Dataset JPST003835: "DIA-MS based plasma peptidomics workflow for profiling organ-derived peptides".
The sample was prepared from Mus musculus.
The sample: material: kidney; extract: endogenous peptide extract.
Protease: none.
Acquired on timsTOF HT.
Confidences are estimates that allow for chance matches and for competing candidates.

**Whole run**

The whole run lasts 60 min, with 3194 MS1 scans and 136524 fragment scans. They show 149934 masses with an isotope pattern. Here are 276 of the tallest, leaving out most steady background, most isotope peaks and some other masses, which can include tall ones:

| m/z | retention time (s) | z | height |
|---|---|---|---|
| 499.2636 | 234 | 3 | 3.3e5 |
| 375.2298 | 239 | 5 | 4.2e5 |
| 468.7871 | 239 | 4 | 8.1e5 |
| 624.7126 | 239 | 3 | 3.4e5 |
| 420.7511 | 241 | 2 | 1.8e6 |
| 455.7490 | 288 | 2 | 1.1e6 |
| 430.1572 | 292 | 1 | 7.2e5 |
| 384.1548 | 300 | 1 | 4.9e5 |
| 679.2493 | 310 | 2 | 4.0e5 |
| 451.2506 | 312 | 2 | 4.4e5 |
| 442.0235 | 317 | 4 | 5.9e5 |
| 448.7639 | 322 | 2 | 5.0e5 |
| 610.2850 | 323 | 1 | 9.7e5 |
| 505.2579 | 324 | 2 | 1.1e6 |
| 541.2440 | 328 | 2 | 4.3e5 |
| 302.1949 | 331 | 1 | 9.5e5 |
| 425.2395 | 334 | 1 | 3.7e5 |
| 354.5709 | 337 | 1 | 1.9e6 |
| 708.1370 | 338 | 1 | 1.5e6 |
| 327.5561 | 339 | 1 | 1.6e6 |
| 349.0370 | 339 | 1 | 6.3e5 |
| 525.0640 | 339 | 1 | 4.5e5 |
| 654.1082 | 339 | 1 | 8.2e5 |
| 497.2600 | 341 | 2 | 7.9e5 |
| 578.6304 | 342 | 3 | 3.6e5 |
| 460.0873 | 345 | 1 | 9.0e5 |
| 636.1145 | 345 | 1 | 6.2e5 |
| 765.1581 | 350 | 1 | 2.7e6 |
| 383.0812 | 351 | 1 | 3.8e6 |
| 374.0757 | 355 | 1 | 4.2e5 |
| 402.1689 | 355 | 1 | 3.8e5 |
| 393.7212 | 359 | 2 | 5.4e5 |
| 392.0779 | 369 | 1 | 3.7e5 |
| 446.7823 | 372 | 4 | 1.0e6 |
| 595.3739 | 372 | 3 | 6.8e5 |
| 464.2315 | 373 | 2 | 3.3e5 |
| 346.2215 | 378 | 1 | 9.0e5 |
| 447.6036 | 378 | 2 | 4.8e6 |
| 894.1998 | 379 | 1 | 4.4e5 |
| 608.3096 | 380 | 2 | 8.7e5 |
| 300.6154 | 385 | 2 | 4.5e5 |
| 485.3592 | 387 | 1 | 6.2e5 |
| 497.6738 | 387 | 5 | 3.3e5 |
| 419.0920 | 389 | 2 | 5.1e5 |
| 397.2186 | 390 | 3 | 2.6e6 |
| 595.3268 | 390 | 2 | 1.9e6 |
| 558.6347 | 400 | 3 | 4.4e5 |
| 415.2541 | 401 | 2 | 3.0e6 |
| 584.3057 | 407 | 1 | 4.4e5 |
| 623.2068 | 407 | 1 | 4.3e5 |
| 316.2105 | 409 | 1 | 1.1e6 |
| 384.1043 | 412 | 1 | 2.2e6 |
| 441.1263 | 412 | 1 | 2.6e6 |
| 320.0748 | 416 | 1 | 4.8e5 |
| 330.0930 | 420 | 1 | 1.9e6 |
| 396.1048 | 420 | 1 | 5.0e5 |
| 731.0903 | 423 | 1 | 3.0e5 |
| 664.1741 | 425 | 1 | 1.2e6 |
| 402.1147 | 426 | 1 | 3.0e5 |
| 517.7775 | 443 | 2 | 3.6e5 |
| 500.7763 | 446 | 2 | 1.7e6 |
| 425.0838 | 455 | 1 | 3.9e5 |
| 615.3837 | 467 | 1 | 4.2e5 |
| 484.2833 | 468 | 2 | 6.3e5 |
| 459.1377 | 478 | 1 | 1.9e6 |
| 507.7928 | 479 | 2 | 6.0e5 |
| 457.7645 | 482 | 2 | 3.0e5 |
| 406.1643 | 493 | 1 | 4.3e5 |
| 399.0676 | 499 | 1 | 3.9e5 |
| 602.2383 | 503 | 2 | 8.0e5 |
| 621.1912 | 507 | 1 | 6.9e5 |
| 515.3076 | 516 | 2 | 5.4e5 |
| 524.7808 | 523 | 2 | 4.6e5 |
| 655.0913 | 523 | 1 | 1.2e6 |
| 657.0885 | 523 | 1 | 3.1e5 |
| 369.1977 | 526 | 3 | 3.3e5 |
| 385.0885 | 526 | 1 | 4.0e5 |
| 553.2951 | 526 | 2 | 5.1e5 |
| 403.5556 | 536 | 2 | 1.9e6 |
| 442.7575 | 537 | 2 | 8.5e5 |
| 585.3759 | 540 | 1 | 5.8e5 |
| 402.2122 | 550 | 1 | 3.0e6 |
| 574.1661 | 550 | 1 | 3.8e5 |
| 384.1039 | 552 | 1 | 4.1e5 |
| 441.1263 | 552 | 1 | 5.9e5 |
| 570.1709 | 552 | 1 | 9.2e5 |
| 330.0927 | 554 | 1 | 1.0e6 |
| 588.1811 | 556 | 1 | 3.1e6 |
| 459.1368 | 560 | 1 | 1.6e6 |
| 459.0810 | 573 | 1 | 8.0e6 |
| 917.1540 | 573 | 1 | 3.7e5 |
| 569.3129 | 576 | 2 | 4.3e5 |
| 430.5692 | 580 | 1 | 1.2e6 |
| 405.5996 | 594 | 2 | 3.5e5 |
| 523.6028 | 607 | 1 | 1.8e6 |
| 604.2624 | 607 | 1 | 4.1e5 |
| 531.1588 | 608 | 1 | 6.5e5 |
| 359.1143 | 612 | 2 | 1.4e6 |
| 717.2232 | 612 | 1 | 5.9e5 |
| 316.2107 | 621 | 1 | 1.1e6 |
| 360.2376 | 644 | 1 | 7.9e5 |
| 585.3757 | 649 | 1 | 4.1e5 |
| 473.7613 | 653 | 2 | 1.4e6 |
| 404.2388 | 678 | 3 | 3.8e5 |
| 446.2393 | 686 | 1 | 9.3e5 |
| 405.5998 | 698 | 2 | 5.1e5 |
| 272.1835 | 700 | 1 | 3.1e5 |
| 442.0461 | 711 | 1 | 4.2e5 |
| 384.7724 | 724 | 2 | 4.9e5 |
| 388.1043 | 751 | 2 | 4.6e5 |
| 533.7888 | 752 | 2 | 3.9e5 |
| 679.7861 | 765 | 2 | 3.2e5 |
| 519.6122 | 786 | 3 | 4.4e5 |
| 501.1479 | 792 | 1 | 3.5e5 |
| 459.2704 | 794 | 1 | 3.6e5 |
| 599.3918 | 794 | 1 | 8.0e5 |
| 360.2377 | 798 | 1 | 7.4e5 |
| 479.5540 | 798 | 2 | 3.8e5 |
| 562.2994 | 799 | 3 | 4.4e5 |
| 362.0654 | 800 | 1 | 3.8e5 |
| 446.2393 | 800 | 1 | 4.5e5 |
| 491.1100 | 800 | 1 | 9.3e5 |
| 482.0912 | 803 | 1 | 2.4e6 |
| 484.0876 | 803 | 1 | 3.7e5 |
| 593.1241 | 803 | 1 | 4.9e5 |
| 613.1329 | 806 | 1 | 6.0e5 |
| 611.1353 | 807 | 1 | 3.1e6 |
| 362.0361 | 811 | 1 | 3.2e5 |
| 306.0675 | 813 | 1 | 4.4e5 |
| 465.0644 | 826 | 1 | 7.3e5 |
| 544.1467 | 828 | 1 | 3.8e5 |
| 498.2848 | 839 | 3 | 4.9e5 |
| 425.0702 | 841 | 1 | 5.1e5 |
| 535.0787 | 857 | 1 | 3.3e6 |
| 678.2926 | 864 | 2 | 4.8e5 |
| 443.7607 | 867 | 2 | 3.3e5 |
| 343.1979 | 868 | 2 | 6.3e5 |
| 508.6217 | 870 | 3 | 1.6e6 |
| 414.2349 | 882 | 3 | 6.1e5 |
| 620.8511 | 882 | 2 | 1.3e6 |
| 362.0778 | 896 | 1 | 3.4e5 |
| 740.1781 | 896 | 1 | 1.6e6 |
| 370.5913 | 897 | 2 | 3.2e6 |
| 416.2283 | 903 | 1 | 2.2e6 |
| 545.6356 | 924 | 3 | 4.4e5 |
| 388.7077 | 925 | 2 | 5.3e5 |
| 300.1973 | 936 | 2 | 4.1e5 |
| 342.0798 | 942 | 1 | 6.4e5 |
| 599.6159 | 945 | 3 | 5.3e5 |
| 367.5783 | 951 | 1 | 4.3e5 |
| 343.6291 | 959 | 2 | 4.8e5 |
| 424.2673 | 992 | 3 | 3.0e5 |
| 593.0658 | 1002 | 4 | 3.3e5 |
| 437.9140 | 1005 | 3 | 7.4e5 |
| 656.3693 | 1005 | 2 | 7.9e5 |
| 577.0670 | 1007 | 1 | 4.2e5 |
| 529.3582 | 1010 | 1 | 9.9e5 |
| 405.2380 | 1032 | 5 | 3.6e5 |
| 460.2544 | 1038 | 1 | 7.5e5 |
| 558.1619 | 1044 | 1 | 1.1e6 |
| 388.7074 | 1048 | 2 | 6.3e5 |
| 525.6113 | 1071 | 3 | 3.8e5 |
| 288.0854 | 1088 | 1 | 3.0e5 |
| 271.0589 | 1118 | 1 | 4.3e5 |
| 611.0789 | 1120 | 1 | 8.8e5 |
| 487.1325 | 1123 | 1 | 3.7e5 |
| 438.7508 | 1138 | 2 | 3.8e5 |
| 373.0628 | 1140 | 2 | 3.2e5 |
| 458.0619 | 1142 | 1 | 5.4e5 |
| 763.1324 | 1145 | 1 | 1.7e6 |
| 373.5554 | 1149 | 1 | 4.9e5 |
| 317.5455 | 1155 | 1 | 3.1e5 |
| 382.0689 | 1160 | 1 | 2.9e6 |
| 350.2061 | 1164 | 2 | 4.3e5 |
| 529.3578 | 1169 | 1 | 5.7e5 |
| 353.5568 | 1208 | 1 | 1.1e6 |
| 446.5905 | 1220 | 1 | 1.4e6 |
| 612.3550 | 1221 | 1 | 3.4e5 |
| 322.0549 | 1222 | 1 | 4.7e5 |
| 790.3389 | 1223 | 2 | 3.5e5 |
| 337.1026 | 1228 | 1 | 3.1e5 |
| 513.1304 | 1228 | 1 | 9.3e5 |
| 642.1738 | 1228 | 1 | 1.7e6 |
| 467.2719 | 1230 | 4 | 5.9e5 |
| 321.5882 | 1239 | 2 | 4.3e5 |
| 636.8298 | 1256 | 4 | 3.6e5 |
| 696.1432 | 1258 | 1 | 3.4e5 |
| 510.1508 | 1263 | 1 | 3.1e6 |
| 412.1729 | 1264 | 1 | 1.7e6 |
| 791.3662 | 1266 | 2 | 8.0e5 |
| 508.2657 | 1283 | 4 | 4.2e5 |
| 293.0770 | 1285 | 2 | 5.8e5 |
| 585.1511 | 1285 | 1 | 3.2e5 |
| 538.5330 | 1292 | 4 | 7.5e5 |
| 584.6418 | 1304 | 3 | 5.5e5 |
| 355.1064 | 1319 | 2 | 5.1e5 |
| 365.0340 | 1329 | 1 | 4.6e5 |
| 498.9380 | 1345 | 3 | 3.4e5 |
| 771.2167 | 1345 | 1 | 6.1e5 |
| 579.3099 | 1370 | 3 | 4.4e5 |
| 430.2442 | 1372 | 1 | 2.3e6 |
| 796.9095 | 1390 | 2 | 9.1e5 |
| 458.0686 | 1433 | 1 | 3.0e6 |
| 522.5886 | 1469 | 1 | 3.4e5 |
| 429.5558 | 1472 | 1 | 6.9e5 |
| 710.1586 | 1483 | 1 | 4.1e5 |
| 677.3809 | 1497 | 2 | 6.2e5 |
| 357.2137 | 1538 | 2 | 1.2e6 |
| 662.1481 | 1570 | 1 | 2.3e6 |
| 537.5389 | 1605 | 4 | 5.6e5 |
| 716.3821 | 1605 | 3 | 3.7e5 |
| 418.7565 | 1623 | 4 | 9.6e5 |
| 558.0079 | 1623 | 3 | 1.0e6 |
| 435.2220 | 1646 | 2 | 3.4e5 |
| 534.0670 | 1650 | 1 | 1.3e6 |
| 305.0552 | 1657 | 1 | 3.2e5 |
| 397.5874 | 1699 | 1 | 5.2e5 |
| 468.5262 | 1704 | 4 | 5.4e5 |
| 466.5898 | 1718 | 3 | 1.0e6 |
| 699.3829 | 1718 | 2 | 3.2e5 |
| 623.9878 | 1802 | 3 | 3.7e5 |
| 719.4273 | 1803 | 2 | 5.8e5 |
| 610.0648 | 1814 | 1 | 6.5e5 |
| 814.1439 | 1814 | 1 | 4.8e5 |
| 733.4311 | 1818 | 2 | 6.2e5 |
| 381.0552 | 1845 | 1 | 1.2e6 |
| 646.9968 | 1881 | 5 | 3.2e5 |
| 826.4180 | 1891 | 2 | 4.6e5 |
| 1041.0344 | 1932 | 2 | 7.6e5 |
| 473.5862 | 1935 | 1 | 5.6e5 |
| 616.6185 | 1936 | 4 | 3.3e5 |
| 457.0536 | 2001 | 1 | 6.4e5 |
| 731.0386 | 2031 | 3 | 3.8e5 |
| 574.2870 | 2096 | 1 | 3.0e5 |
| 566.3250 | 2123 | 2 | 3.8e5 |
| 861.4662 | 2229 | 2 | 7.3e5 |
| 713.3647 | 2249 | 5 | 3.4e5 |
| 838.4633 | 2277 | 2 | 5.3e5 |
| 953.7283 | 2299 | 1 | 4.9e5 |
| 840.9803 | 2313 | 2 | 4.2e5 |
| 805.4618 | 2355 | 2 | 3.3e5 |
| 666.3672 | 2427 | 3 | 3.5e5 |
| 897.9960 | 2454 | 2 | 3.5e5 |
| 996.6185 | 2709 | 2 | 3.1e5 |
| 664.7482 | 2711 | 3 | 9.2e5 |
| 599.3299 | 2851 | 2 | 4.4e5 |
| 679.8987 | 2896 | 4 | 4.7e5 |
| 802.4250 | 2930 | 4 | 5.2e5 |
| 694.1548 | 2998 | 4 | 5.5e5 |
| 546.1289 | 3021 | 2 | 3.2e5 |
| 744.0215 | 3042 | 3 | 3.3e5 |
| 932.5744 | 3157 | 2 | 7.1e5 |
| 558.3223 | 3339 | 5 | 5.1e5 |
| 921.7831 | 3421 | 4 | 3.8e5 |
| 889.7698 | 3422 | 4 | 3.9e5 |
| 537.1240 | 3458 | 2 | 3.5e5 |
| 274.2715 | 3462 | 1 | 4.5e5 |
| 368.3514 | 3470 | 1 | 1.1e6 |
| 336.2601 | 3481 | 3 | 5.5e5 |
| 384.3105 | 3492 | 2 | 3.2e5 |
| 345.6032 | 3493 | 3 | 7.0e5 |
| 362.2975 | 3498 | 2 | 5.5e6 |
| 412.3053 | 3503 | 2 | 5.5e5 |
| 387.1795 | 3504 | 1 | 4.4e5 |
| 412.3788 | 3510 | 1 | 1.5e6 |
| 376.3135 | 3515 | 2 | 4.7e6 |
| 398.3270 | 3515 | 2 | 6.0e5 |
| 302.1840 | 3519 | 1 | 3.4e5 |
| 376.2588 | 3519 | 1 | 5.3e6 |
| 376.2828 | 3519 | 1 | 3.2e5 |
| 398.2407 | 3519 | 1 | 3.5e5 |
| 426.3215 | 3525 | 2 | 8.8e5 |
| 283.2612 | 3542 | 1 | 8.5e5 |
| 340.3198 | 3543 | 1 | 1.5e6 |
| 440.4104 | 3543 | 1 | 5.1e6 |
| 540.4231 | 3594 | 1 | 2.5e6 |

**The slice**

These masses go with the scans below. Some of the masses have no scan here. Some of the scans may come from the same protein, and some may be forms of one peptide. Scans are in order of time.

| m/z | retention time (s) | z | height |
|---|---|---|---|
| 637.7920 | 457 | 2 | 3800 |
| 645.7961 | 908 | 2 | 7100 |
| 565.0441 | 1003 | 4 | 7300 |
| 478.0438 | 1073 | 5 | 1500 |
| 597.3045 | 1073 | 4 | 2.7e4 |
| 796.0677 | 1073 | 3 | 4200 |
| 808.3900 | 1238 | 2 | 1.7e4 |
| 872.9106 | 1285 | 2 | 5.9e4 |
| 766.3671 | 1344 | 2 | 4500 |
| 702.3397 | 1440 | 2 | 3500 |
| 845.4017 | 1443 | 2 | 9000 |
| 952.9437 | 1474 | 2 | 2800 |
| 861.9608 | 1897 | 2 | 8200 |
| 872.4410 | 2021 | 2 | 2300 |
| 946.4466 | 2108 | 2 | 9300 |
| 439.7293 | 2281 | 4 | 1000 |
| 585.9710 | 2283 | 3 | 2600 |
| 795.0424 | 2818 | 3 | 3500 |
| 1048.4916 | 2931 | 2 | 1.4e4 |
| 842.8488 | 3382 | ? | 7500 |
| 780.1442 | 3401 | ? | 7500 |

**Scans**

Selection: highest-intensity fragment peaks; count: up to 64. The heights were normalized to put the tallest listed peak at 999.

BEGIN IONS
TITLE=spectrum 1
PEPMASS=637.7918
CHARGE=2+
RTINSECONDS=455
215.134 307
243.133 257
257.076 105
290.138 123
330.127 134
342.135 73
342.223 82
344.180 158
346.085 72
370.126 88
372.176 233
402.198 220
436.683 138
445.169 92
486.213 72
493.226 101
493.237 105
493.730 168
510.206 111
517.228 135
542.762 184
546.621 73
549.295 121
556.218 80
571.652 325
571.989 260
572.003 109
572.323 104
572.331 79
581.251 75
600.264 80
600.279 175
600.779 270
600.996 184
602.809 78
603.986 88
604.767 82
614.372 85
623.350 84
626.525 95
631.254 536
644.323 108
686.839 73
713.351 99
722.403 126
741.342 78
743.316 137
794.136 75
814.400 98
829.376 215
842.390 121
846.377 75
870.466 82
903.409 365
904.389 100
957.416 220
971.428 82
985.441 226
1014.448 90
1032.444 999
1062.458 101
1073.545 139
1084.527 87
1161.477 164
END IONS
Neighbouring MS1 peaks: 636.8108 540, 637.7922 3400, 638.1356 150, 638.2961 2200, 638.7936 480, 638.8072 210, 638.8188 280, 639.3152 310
Proposed peptides:
1) IEEGSKPEDVDG - 0.99
Matched peaks: 290.138: y3+; 631.254: y6+; 846.377: y8+; 903.409: y9+; 1032.444: y10+; 1161.477: y11+; 581.251: y11++; 243.133: b2+; 372.176: b3+; 644.323: b6+; 985.441: b9+; 493.226: b9++; 1084.527: b10+; 542.762: b10++; 600.279: b11++; 741.342: y7-H2O+; 1014.448: y10-H2O+; 344.180: a3+; 330.127: internal DVD; 402.198: internal EGSK

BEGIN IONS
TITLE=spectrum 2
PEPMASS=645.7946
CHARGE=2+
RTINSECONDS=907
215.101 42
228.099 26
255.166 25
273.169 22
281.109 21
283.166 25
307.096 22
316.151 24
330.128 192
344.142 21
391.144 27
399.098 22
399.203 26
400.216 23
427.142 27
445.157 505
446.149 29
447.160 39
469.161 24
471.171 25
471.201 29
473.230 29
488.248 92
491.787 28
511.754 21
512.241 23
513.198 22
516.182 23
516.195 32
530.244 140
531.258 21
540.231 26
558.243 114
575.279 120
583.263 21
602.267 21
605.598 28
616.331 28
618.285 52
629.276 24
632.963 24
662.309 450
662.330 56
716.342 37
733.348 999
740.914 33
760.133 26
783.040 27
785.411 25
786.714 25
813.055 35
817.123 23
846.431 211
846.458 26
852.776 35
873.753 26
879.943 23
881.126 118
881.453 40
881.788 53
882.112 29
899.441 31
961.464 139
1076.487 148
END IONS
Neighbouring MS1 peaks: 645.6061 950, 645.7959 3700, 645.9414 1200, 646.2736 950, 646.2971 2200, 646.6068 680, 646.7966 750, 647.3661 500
Proposed peptides:
1) DVDDIASSTDRP - 0.99
Matched peaks: 488.248: y4+; 575.279: y5+; 662.309: y6+; 733.348: y7+; 846.431: y8+; 961.464: y9+; 1076.487: y10+; 215.101: b2+; 330.128: b3+; 445.157: b4+; 558.243: b5+; 629.276: b6+; 427.142: b4-H2O+; 540.231: b5-H2O+; 530.244: a5+; 391.144: internal SSTD

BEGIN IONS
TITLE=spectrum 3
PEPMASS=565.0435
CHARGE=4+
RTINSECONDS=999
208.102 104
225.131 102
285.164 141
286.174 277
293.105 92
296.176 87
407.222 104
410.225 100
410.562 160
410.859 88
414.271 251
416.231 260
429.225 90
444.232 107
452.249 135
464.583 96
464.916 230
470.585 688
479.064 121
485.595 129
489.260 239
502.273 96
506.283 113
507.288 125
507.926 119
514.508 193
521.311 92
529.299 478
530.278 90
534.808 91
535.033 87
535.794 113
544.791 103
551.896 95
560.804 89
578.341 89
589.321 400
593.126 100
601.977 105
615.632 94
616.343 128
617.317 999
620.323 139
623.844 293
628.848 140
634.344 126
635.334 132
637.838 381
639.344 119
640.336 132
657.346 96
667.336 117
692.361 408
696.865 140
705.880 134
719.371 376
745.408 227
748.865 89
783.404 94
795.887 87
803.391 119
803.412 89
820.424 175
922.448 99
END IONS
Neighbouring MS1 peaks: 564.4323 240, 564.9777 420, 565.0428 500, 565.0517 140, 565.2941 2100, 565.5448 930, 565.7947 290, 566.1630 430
Proposed peptides:
1) AGRFGQKTGKGWYQYDKPLG - 0.99
Matched peaks: 286.174: y3+; 414.271: y4+; 529.299: y5+; 692.361: y6+; 820.424: y7+; 285.164: b3+; 489.260: b5+; 617.317: b6+; 745.408: b7+; 452.249: b9++; 544.791: b11++; 637.838: b12++; 719.371: b13++; 783.404: b14++; 922.448: b16++; 803.391: y7-NH3+; 507.288: b10-H2O++; 535.794: b11-H2O++; 628.848: b12-H2O++; 589.321: a6+; 429.225: internal GKGW

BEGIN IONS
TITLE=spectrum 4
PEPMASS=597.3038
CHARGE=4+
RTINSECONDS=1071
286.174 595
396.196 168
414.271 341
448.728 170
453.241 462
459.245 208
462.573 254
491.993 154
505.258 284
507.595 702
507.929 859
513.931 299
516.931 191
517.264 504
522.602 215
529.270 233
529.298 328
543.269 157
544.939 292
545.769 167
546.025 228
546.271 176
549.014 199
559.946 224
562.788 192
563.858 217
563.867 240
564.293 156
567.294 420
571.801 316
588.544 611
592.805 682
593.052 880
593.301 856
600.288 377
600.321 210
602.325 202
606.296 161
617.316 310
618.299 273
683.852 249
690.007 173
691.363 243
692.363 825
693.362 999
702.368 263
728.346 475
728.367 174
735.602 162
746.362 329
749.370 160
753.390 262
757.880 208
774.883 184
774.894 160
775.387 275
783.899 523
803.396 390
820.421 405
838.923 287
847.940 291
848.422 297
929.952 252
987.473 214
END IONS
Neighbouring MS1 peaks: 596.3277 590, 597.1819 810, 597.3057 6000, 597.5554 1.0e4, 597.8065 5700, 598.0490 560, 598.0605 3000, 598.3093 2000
Compared with scan 3, this peptide measures about 129.04 Da heavier. Shared peaks include scan 3's y3+, y4+, y5+, y6+ and y7+. Moved by the same mass, divided by the ion's charge: that scan's b5+ to 618.299 (b6+ here), b6+ to 746.362 (b7+ here), b12++ to 702.368 (b13++ here), b13++ to 783.899 (b14++ here), b14++ to 847.940 (b15++ here).
Proposed peptides:
1) EAGRFGQKTGKGWYQYDKPLG - 0.90
Matched peaks: 286.174: y3+; 414.271: y4+; 529.298: y5+; 692.363: y6+; 820.421: y7+; 618.299: b6+; 746.362: b7+; 702.368: b13++; 783.899: b14++; 847.940: b15++; 803.396: y7-NH3+; 396.196: b4-H2O+; 543.269: b5-H2O+; 600.288: b6-H2O+; 728.346: b7-H2O+; 571.801: b11-H2O++; 600.321: b12-H2O++; 693.362: b13-H2O++; 774.894: b14-H2O++; 775.387: b14-NH3++; 838.923: b15-H2O++; 592.805: precursor-H2O++++; 593.052: precursor-NH3++++; 593.301: precursor-NH3++++ isotope

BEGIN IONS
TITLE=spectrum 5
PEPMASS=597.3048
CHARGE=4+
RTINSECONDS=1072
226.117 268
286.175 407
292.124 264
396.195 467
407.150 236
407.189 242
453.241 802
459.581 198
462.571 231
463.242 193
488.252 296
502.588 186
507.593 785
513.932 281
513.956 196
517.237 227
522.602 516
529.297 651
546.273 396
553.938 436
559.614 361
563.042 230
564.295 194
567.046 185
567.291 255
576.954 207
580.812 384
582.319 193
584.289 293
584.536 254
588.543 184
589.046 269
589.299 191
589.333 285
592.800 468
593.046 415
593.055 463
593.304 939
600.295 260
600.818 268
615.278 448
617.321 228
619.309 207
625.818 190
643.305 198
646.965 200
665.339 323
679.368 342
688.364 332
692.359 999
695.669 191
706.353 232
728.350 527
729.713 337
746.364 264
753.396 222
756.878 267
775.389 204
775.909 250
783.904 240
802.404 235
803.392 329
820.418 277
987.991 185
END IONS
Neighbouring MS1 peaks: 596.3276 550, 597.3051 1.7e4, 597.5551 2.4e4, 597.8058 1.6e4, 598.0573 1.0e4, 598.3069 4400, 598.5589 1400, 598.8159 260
The same precursor as scan 4 and at about the same time. Shared peaks include that scan's b7+, y3+, y5+, y6+ and y7+.
Proposed peptides:
1) EAGRFGQKTGKGWYQYDKPLG - 0.90
Matched peaks: 286.175: y3+; 529.297: y5+; 692.359: y6+; 820.418: y7+; 706.353: y12++; 756.878: y13++; 746.364: b7+; 488.252: b9++; 580.812: b11++; 802.404: y7-H2O+; 803.392: y7-NH3+; 396.195: b4-H2O+; 600.295: b6-H2O+; 728.350: b7-H2O+; 592.800: precursor-H2O++++; 593.046: precursor-NH3++++; 407.189: internal YDK; 593.055: precursor-H2O++++ isotope; 593.304: precursor-H2O++++ 2nd isotope

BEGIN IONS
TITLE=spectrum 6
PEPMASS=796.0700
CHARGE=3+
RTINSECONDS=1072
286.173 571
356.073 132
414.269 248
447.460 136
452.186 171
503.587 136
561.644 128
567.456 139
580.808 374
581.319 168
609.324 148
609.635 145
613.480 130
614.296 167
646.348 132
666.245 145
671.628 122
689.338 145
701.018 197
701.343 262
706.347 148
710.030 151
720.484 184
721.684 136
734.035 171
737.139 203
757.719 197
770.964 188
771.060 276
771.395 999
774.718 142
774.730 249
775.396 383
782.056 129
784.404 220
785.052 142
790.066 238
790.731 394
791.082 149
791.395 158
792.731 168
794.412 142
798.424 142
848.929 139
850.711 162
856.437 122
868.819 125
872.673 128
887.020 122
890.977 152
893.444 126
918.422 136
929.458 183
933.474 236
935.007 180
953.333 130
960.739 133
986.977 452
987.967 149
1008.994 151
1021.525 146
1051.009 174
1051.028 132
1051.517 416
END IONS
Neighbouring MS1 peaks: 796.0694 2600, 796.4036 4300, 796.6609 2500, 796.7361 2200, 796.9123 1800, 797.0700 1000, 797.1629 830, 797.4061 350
Same neutral mass as scan 5, in a different charge state and at about the same time. Recurring here: that scan's b11++, y3+ and y12++.
Proposed peptides:
1) EAGRFGQKTGKGWYQYDKPLG - 0.90
Matched peaks: 286.173: y3+; 414.269: y4+; 706.347: y12++; 580.808: b11++; 609.324: b12++; 929.458: b16++; 986.977: b17++; 1051.009: b18++; 856.437: b8-H2O+; 790.066: precursor-H2O+++; 1051.517: b18++ isotope

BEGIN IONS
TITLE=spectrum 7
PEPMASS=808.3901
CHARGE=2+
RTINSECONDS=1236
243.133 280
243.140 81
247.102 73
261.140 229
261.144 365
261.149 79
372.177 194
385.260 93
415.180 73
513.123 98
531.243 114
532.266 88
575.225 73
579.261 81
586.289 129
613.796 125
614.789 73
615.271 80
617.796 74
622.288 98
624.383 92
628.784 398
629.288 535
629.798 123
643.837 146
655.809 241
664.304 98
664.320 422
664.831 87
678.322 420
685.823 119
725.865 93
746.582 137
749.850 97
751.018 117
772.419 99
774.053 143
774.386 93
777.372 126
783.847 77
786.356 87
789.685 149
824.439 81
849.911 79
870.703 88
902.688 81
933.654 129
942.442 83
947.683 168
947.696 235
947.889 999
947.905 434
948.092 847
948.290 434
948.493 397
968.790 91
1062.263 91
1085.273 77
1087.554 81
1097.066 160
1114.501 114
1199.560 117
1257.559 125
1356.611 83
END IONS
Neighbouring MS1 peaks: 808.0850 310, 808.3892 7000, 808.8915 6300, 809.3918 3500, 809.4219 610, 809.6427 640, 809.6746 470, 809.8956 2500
Proposed peptides:
1) IEEGSKPEDVDGVLE - 0.90
Matched peaks: 261.144: y2+; 532.266: y5+; 243.133: b2+; 372.177: b3+; 1199.560: b11+; 628.784: b12++; 678.322: b13++; 613.796: y12-H2O++; 1356.611: y13-NH3+; 725.865: b14-H2O++; 629.288: b12++ isotope

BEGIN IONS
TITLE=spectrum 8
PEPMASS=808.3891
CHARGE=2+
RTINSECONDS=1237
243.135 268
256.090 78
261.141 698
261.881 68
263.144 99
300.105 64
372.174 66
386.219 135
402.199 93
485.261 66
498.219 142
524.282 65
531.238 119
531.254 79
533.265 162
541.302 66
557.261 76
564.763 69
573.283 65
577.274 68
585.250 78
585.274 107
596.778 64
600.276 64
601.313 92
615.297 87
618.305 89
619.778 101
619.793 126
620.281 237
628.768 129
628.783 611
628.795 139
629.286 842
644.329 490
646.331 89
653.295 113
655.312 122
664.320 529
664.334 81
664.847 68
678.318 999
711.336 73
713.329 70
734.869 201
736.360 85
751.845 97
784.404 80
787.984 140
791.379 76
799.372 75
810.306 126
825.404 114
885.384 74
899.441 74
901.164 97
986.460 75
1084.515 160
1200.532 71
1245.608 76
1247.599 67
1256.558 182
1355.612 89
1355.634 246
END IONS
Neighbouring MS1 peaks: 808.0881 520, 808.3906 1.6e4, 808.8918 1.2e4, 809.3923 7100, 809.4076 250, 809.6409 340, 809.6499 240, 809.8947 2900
Same precursor as scan 7 and at about the same time. The peaks in common include that scan's b2+, b3+, b12++, b13++ and y2+.
Proposed peptides:
1) IEEGSKPEDVDGVLE - 0.99
Matched peaks: 261.141: y2+; 751.845: y14++; 243.135: b2+; 372.174: b3+; 644.329: b6+; 1084.515: b10+; 600.276: b11++; 1256.558: b12+; 628.783: b12++; 1355.634: b13+; 678.318: b13++; 734.869: b14++; 498.219: b5-H2O+; 619.778: b12-H2O++; 620.281: b12-NH3++; 799.372: precursor-H2O++; 402.199: internal EGSK; 629.286: b12++ isotope

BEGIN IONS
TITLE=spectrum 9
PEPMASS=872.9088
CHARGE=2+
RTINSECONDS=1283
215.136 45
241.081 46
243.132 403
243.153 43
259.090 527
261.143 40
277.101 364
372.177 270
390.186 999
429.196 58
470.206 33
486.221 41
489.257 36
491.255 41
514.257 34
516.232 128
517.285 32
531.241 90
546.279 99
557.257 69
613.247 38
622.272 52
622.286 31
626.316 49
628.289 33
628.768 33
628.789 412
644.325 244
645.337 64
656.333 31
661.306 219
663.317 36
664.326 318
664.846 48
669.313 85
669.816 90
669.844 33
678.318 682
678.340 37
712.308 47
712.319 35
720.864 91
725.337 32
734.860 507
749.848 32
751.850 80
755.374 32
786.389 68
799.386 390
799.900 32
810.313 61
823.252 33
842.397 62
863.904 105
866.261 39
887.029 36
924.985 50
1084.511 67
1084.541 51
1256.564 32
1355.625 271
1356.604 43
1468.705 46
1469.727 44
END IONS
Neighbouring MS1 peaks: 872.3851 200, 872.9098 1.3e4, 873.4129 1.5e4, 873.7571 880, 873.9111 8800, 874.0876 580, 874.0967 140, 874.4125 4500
Compared with scan 7, this peptide measures about 129.04 Da heavier. Recurring here: that scan's b2+, b3+, b12++ and b13++. Shifted by that mass: that scan's y2+ to 390.186 (y3+ here), y5+ to 661.306 (y6+ here).
Proposed peptides:
1) IEEGSKPEDVDGVLEE - 0.99
Matched peaks: 277.101: y2+; 390.186: y3+; 489.257: y4+; 546.279: y5+; 661.306: y6+; 751.850: y14++; 243.132: b2+; 372.177: b3+; 429.196: b4+; 516.232: b5+; 644.325: b6+; 1084.511: b10+; 1256.564: b12+; 628.789: b12++; 1355.625: b13+; 678.318: b13++; 1468.705: b14+; 734.860: b14++; 799.386: b15++; 259.090: y2-H2O+; 1356.604: y13-NH3+; 626.316: b6-H2O+; 669.313: b13-H2O++; 669.816: b13-NH3++; 215.136: a2+; 863.904: precursor-H2O++; 613.247: internal PEDVDG

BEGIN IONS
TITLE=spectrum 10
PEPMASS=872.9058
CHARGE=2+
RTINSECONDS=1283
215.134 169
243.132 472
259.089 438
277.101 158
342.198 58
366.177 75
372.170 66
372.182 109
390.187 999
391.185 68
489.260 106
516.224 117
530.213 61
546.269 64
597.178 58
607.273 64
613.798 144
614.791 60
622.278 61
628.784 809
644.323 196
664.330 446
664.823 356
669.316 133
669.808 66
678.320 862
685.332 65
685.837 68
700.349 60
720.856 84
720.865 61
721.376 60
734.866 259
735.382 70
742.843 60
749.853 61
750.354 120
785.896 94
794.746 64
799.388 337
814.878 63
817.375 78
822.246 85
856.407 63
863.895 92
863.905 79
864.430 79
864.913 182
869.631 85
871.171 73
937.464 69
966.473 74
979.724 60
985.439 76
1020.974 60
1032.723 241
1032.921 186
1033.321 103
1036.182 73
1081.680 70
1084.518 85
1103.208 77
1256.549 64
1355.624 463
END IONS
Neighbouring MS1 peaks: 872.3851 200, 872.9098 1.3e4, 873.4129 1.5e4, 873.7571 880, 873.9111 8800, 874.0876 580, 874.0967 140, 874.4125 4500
Same precursor as scan 9 and at about the same time. The peaks in common include scan 9's b13+, b13++, b14++, b15++, y2+, y3+, y4+ and y5+.
Proposed peptides:
1) IEEGSKPEDVDGVLEE - 0.99
Matched peaks: 277.101: y2+; 390.187: y3+; 489.260: y4+; 546.269: y5+; 243.132: b2+; 372.182: b3+; 516.224: b5+; 644.323: b6+; 985.439: b9+; 1084.518: b10+; 1256.549: b12+; 628.784: b12++; 1355.624: b13+; 678.320: b13++; 734.866: b14++; 799.388: b15++; 259.089: y2-H2O+; 742.843: y14-H2O++; 669.316: b13-H2O++; 669.808: b13-NH3++; 863.905: precursor-H2O++

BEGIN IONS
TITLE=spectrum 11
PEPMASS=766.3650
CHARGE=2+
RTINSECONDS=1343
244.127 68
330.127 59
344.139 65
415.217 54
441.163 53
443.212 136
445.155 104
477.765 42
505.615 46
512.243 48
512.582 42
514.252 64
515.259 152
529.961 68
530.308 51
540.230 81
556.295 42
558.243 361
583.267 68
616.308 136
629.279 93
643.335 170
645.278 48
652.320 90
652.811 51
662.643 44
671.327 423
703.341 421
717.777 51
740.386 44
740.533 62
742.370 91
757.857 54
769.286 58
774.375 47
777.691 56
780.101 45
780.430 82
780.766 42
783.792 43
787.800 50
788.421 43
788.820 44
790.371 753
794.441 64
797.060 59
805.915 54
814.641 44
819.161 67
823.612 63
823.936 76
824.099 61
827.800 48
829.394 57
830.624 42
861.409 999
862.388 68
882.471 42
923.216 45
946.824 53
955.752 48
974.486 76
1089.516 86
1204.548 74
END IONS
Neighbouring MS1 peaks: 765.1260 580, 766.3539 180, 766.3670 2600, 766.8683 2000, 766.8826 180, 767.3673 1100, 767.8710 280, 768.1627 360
Proposed peptides:
1) LDVDDIASSTDRPQ - 0.99
Matched peaks: 244.127: y2+; 515.259: y4+; 616.308: y5+; 703.341: y6+; 790.371: y7+; 861.409: y8+; 974.486: y9+; 1089.516: y10+; 1204.548: y11+; 652.320: y12++; 443.212: b4+; 558.243: b5+; 671.327: b6+; 742.370: b7+; 829.394: b8+; 540.230: b5-H2O+; 415.217: a4+; 643.335: a6+; 757.857: precursor-NH3++; 445.155: internal DVDD

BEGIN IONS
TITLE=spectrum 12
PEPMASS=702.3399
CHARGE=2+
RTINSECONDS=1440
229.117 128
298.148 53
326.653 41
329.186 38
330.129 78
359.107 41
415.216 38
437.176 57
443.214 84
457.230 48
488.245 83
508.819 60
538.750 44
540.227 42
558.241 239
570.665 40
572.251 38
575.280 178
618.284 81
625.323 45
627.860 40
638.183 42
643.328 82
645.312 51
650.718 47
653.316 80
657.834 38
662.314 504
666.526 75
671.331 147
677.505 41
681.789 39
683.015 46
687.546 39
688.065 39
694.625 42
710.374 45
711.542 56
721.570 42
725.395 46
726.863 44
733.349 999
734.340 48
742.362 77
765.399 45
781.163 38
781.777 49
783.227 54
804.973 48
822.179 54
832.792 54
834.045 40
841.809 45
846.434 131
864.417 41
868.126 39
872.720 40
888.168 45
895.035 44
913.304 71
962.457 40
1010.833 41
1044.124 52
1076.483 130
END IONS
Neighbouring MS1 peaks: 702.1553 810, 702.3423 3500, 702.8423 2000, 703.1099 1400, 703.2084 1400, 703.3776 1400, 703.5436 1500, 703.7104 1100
Relative to scan 2, the neutral mass is about 113.09 Da heavier. Recurring here: that scan's y4+, y5+, y6+, y7+, y8+ and y10+. Shifted by that mass: that scan's b3+ to 443.214 (b4+ here), b4+ to 558.241 (b5+ here), b5+ to 671.331 (b6+ here), b6+ to 742.362 (b7+ here).
Proposed peptides:
1) LDVDDIASSTDRP - 0.99
Matched peaks: 488.245: y4+; 575.280: y5+; 662.314: y6+; 733.349: y7+; 846.434: y8+; 1076.483: y10+; 538.750: y10++; 229.117: b2+; 443.214: b4+; 558.241: b5+; 671.331: b6+; 742.362: b7+; 540.227: b5-H2O+; 653.316: b6-H2O+; 415.216: a4+; 643.328: a6+; 330.129: internal DVD

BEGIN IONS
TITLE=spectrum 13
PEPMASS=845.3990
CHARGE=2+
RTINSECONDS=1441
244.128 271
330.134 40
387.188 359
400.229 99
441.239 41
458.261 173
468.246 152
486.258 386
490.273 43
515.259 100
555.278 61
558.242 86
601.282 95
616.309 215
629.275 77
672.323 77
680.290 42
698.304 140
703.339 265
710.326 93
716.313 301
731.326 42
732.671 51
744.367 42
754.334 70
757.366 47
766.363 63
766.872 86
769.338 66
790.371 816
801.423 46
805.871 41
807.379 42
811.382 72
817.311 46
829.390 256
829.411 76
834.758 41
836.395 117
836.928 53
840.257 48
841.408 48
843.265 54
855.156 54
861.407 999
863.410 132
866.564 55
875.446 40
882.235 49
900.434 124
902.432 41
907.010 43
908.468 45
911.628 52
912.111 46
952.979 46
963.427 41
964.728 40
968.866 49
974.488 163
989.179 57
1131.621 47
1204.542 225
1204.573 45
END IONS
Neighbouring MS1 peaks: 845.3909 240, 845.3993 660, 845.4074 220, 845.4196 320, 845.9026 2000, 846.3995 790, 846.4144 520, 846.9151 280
Relative to scan 11, the neutral mass is about 158.07 Da heavier. Shared peaks include scan 11's y2+, y4+, y5+, y6+, y7+, y8+, y9+ and y11+. Shifted by that mass: that scan's b4+ to 601.282 (b6+ here), b5+ to 716.313 (b7+ here), b6+ to 829.390 (b8+ here), b7+ to 900.434 (b9+ here).
Proposed peptides:
1) SALDVDDIASSTDRPQ - 0.99
Matched peaks: 244.128: y2+; 400.229: y3+; 515.259: y4+; 616.309: y5+; 703.339: y6+; 790.371: y7+; 861.407: y8+; 974.488: y9+; 1204.542: y11+; 766.363: y14++; 387.188: b4+; 486.258: b5+; 601.282: b6+; 716.313: b7+; 829.390: b8+; 900.434: b9+; 757.366: y14-H2O++; 468.246: b5-H2O+; 698.304: b7-H2O+; 811.382: b8-H2O+; 458.261: a5+; 836.395: precursor-H2O++

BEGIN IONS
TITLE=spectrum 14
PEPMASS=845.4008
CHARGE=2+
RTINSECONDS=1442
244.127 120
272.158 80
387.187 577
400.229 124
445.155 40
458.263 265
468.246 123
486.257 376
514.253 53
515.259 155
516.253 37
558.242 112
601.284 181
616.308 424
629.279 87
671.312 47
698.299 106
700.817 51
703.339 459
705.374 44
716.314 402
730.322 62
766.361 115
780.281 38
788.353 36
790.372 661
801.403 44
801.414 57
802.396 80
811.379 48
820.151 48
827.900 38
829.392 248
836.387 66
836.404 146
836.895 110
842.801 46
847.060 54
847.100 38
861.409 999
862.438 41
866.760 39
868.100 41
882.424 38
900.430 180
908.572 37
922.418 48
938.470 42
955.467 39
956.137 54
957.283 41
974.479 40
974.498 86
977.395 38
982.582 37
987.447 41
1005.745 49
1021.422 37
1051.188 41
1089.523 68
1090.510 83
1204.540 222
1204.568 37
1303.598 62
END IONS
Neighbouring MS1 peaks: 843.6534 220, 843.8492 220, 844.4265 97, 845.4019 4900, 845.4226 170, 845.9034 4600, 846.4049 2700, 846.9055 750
Same precursor as scan 13 and at about the same time. The peaks in common include that scan's y4+, y5+, y6+, y7+, y8+, y9+, y11+ and y14++.
Proposed peptides:
1) SALDVDDIASSTDRPQ - 0.99
Matched peaks: 244.127: y2+; 400.229: y3+; 515.259: y4+; 616.308: y5+; 703.339: y6+; 790.372: y7+; 861.409: y8+; 974.498: y9+; 1089.523: y10+; 1204.540: y11+; 1303.598: y12+; 766.361: y14++; 272.158: b3+; 387.187: b4+; 486.257: b5+; 601.284: b6+; 716.314: b7+; 829.392: b8+; 900.430: b9+; 987.447: b10+; 700.817: y13-H2O++; 468.246: b5-H2O+; 698.299: b7-H2O+; 811.379: b8-H2O+; 882.424: b9-H2O+; 458.263: a5+; 801.403: a8+; 836.387: precursor-H2O++; 836.895: precursor-NH3++; 445.155: internal DVDD

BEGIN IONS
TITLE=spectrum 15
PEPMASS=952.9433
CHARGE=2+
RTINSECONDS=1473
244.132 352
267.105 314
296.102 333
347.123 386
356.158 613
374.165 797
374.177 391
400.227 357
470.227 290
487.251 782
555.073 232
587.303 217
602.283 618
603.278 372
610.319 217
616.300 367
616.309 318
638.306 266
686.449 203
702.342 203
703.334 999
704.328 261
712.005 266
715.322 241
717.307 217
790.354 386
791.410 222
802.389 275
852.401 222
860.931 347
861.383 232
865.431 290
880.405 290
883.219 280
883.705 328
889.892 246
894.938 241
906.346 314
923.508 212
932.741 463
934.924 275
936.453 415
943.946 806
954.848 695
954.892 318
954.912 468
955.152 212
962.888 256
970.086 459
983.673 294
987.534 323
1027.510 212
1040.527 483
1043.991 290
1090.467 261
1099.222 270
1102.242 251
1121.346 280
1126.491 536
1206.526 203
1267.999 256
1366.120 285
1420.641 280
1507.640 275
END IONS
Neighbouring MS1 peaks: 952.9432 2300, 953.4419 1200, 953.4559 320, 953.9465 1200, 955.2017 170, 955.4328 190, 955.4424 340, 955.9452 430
Against scan 14, the neutral mass is about 215.09 Da heavier. The peaks in common include scan 14's y2+, y3+, y5+, y6+ and y7+. Moved by the same mass: that scan's b3+ to 487.251 (b5+ here), b4+ to 602.283 (b6+ here).
Proposed peptides:
1) NTSALDVDDIASSTDRPQ - 0.90
Matched peaks: 244.132: y2+; 400.227: y3+; 616.309: y5+; 703.334: y6+; 790.354: y7+; 374.165: b4+; 487.251: b5+; 602.283: b6+; 356.158: b4-H2O+; 470.227: b5-NH3+; 943.946: precursor-H2O++

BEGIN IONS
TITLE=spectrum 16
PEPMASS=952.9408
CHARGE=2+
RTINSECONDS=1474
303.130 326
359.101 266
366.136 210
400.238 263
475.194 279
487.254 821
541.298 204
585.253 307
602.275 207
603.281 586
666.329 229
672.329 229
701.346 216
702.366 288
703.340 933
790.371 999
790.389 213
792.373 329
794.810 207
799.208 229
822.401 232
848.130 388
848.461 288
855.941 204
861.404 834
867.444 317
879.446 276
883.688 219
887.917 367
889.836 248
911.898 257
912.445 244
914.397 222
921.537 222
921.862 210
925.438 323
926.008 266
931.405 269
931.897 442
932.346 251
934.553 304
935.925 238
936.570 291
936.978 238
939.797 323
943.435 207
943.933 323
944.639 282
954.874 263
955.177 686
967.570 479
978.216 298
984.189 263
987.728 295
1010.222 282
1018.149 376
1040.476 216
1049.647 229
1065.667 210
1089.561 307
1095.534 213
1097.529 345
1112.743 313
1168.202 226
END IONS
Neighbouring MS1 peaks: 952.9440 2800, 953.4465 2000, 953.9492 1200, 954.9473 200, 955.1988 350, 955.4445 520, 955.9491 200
Same precursor as scan 15 and at about the same time. Shared peaks include scan 15's b5+, b6+, y3+, y6+ and y7+.
Proposed peptides:
1) NTSALDVDDIASSTDRPQ - 0.99
Matched peaks: 400.238: y3+; 703.340: y6+; 790.371: y7+; 861.404: y8+; 303.130: b3+; 487.254: b5+; 602.275: b6+; 701.346: b7+; 931.405: b9+; 585.253: b6-NH3+; 1097.529: b11-H2O+; 943.933: precursor-H2O++

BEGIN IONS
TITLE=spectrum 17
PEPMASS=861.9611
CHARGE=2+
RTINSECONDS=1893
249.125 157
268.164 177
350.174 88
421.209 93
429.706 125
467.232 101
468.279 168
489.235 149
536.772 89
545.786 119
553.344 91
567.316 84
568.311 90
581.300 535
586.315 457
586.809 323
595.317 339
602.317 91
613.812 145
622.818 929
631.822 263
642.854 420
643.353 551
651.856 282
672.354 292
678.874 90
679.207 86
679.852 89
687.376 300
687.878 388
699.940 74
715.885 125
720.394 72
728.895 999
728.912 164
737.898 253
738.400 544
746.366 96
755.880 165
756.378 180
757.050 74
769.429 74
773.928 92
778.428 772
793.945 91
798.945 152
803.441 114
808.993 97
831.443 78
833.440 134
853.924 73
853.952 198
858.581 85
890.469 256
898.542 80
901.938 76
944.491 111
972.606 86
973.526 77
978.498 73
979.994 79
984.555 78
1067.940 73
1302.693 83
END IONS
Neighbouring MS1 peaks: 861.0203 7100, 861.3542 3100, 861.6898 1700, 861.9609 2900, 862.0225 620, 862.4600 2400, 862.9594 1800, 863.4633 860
Proposed peptides:
1) VIPSRYSSPTTIATVM - 0.99
Matched peaks: 249.125: y2+; 350.174: y3+; 421.209: y4+; 833.440: y8+; 755.880: y14++; 553.344: b5+; 803.441: b7+; 890.469: b8+; 595.317: b11++; 1302.693: b12+; 651.856: b12++; 687.376: b13++; 737.898: b14++; 586.315: b11-H2O++; 642.854: b12-H2O++; 728.895: b14-H2O++; 778.428: b15-H2O++; 643.353: b12-H2O++ isotope; 687.878: b13++ isotope; 756.378: y14++ isotope

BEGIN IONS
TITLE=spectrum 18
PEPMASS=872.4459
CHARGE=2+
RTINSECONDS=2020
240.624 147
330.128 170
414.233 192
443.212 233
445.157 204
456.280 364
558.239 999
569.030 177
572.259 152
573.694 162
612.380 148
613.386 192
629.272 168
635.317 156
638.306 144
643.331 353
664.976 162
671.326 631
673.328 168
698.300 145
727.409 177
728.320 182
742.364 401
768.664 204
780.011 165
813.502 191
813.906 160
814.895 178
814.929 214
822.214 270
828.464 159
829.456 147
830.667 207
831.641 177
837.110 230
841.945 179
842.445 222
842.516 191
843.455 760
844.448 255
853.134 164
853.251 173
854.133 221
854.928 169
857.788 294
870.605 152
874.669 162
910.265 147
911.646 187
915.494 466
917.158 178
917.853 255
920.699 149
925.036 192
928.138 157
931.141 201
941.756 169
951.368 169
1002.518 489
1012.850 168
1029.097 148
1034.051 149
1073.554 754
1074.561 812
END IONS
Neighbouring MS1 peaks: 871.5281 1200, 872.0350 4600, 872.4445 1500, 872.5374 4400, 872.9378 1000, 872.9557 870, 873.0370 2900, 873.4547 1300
Relative to scan 11, this peptide measures about 212.16 Da heavier. Shared peaks include that scan's b4+, b5+, b6+ and b7+. Shifted by that mass: that scan's y2+ to 456.280 (y4+ here), y4+ to 727.409 (y6+ here), y5+ to 828.464 (y7+ here), y6+ to 915.494 (y8+ here), y7+ to 1002.518 (y9+ here).
Proposed peptides:
1) LDVDDIASSTDRPQLV - 0.99
Matched peaks: 456.280: y4+; 612.380: y5+; 727.409: y6+; 828.464: y7+; 915.494: y8+; 1002.518: y9+; 1073.554: y10+; 443.212: b4+; 558.239: b5+; 671.326: b6+; 742.364: b7+; 813.906: b15++; 643.331: a6+; 330.128: internal DVD; 445.157: internal DVDD; 1074.561: y10+ isotope

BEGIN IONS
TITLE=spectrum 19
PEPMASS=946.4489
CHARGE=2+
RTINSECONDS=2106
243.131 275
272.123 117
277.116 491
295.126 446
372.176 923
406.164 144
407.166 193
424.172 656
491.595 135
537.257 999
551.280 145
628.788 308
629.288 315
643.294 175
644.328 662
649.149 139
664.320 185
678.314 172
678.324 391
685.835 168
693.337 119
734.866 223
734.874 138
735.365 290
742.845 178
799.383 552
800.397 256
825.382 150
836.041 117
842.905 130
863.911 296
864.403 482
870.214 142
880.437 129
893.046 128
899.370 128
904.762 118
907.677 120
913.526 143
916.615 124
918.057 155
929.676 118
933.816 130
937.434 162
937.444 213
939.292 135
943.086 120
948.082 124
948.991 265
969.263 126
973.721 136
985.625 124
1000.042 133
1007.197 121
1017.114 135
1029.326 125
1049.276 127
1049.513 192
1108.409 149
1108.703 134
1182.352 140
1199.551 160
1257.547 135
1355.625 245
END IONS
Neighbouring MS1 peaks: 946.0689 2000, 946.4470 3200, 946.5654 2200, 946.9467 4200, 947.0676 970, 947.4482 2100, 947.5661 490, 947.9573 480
Against scan 9, this peptide measures about 147.08 Da heavier. Shared peaks include that scan's b2+, b3+, b6+, b12++, b13+, b13++, b14++ and b15++. Shifted by that mass, divided by the ion's charge: that scan's y2+ to 424.172 (y3+ here), y3+ to 537.257 (y4+ here), y14++ to 825.382 (y15++ here).
Proposed peptides:
1) IEEGSKPEDVDGVLEEF - 0.99
Matched peaks: 295.126: y2+; 424.172: y3+; 537.257: y4+; 693.337: y6+; 825.382: y15++; 243.131: b2+; 372.176: b3+; 644.328: b6+; 1199.551: b11+; 628.788: b12++; 1355.625: b13+; 678.324: b13++; 734.866: b14++; 799.383: b15++; 863.911: b16++; 277.116: y2-H2O+; 406.164: y3-H2O+; 937.434: precursor-H2O++; 272.123: internal VDG; 629.288: b12++ isotope; 735.365: b14++ isotope

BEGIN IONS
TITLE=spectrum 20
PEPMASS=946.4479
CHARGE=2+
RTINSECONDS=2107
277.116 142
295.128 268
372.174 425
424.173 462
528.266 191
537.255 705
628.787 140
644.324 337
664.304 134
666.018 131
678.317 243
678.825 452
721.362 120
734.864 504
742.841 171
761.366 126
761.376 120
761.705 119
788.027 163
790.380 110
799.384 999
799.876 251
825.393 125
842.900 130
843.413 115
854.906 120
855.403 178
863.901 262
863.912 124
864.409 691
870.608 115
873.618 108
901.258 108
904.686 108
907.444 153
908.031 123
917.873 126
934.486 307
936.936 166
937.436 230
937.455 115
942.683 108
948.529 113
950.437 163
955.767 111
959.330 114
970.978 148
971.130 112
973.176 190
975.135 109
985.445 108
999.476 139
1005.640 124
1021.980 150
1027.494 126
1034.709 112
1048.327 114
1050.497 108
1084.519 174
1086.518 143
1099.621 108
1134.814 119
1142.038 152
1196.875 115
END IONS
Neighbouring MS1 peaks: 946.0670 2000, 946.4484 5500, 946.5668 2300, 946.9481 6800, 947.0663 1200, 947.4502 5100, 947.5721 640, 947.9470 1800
The same precursor as scan 19 and at about the same time. The peaks in common include scan 19's b13++, b14++, b15++, b16++, y2+, y3+, y4+ and y15++.
Proposed peptides:
1) IEEGSKPEDVDGVLEEF - 0.99
Matched peaks: 295.128: y2+; 424.173: y3+; 537.255: y4+; 907.444: y8+; 825.393: y15++; 372.174: b3+; 644.324: b6+; 985.445: b9+; 1084.519: b10+; 628.787: b12++; 678.317: b13++; 734.864: b14++; 799.384: b15++; 863.901: b16++; 277.116: y2-H2O+; 790.380: b15-H2O++; 854.906: b16-H2O++; 855.403: b16-NH3++; 937.436: precursor-H2O++

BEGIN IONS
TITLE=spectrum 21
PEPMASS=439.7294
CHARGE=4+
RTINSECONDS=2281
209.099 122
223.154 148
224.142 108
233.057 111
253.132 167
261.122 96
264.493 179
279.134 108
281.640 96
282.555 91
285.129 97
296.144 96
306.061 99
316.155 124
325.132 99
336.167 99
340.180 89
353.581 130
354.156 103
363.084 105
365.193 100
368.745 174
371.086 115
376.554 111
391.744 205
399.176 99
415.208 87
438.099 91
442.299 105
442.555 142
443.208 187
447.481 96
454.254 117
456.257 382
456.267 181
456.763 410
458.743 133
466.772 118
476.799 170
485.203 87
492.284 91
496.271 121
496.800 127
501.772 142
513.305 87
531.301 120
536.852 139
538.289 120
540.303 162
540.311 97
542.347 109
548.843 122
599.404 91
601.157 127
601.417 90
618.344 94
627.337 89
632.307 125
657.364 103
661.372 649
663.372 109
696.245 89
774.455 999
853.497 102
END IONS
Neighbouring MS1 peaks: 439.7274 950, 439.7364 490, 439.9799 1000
Proposed peptides:
1) GTHFFSPAHIMRLLE - 0.90
Matched peaks: 661.372: y5+; 774.455: y6+; 456.257: y7++; 540.303: y9++; 657.364: y11++; 443.208: b4+; 513.305: y4-NH3+; 531.301: y9-H2O++; 415.208: a4+; 538.289: internal HIMR; 456.763: y7++ isotope

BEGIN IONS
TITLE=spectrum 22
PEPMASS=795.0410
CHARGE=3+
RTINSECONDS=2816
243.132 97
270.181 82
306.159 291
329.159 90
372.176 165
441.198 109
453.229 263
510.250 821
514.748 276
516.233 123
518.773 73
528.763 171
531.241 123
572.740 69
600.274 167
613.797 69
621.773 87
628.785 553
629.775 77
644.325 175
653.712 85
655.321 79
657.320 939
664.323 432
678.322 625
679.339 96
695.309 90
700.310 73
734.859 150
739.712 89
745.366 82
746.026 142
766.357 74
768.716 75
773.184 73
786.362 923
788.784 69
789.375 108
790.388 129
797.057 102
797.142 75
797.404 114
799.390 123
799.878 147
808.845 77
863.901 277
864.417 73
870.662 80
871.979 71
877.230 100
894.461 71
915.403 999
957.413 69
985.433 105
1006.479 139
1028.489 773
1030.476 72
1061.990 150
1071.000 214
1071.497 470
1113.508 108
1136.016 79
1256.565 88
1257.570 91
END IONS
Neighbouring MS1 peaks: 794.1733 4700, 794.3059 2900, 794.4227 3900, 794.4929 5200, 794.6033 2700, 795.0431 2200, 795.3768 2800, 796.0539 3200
Compared with scan 19, this peptide measures about 491.22 Da heavier. The peaks in common include scan 19's b2+, b3+, b6+, b12++, b13++, b14++, b15++ and b16++. Moved by the same mass, divided by the ion's charge: that scan's y2+ to 786.362 (y6+ here), y3+ to 915.403 (y7+ here), y4+ to 1028.489 (y8+ here), y15++ to 1071.000 (y19++ here).
Proposed peptides:
1) IEEGSKPEDVDGVLEEFGFRM - 0.99
Matched peaks: 306.159: y2+; 453.229: y3+; 510.250: y4+; 657.320: y5+; 329.159: y5++; 786.362: y6+; 915.403: y7+; 1028.489: y8+; 514.748: y8++; 1006.479: y18++; 1071.000: y19++; 243.132: b2+; 372.176: b3+; 516.233: b5+; 644.325: b6+; 600.274: b11++; 1256.565: b12+; 628.785: b12++; 678.322: b13++; 734.859: b14++; 799.390: b15++; 863.901: b16++; 1061.990: y19-H2O++; 790.388: b15-H2O++; 1030.476: b19-H2O++; 789.375: precursor-NH3+++; 270.181: internal GVL; 441.198: internal PEDV; 1071.497: y19++ isotope; 1257.570: b12+ isotope

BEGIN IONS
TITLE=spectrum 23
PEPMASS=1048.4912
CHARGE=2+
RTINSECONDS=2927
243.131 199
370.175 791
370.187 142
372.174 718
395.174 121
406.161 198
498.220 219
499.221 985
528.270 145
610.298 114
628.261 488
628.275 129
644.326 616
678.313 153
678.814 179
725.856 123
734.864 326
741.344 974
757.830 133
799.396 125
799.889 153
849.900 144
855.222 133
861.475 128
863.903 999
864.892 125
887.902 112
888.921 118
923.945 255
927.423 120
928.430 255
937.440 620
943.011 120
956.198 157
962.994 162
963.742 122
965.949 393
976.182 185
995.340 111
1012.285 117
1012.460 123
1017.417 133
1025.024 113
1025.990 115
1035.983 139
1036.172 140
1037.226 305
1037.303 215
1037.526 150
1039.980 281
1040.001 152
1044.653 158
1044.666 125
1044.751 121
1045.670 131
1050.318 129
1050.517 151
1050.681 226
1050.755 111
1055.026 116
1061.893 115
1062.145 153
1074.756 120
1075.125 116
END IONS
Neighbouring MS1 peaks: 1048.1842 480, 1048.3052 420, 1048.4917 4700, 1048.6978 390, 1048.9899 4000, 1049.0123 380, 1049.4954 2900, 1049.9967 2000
Against scan 19, the neutral mass is about 204.08 Da heavier. Recurring here: that scan's b2+, b3+, b6+, b13++, b14++ and b16++. Moved by the same mass, divided by the ion's charge: scan 19's y2+ to 499.221 (y4+ here), y3+ to 628.261 (y5+ here), y4+ to 741.344 (y6+ here), y15++ to 927.423 (y17++ here).
Proposed peptides:
1) IEEGSKPEDVDGVLEEFGF - 0.99
Matched peaks: 370.175: y3+; 499.221: y4+; 628.261: y5+; 741.344: y6+; 1012.460: y9+; 927.423: y17++; 243.131: b2+; 372.174: b3+; 644.326: b6+; 678.313: b13++; 734.864: b14++; 863.903: b16++; 937.440: b17++; 965.949: b18++; 498.220: b5-H2O+; 725.856: b14-H2O++; 928.430: b17-H2O++; 1039.980: precursor-NH3++; 406.161: internal EEF; 678.814: b13++ isotope

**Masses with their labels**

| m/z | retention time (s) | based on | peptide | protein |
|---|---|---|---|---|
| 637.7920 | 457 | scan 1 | IEEGSKPEDVDG | Ehhadh |
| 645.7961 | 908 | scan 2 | DVDDIASSTDRP | Ehhadh |
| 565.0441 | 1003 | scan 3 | AGRFGQKTGKGWYQYDKPLG | Ehhadh |
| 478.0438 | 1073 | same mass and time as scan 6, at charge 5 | EAGRFGQKTGKGWYQYDKPLG | Ehhadh |
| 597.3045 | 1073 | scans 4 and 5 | EAGRFGQKTGKGWYQYDKPLG | Ehhadh |
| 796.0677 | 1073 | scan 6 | EAGRFGQKTGKGWYQYDKPLG | Ehhadh |
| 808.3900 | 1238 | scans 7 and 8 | IEEGSKPEDVDGVLE | Ehhadh |
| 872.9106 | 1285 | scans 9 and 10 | IEEGSKPEDVDGVLEE | Ehhadh |
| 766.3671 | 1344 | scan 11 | LDVDDIASSTDRPQ | Ehhadh |
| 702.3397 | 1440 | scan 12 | LDVDDIASSTDRP | Ehhadh |
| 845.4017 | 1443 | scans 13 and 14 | SALDVDDIASSTDRPQ | Ehhadh |
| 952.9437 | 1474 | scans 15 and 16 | NTSALDVDDIASSTDRPQ | Ehhadh |
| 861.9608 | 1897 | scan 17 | VIPSRYSSPTTIATVM | Ehhadh |
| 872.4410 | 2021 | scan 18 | LDVDDIASSTDRPQLV | Ehhadh |
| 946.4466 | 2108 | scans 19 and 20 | IEEGSKPEDVDGVLEEF | Ehhadh |
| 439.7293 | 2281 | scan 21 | GTHFFSPAHIMRLLE | Ehhadh |
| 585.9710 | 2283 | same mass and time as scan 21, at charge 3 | GTHFFSPAHIMRLLE | Ehhadh |
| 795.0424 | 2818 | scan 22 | IEEGSKPEDVDGVLEEFGFRM | Ehhadh |
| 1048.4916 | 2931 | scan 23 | IEEGSKPEDVDGVLEEFGF | Ehhadh |
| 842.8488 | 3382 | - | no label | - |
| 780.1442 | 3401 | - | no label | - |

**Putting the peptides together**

- Scans 1, 2, 3, 4, 5, 6, 7, 8, 9, 10, 11, 12, 13, 14, 15, 16, 17, 18, 19, 20, 21, 22 and 23: 16 peptides of Peroxisomal bifunctional enzyme (Ehhadh, Q9DBM2). These scans cover residues 404-423, 425-455, 491-511 and 562-582 of its 718 residues.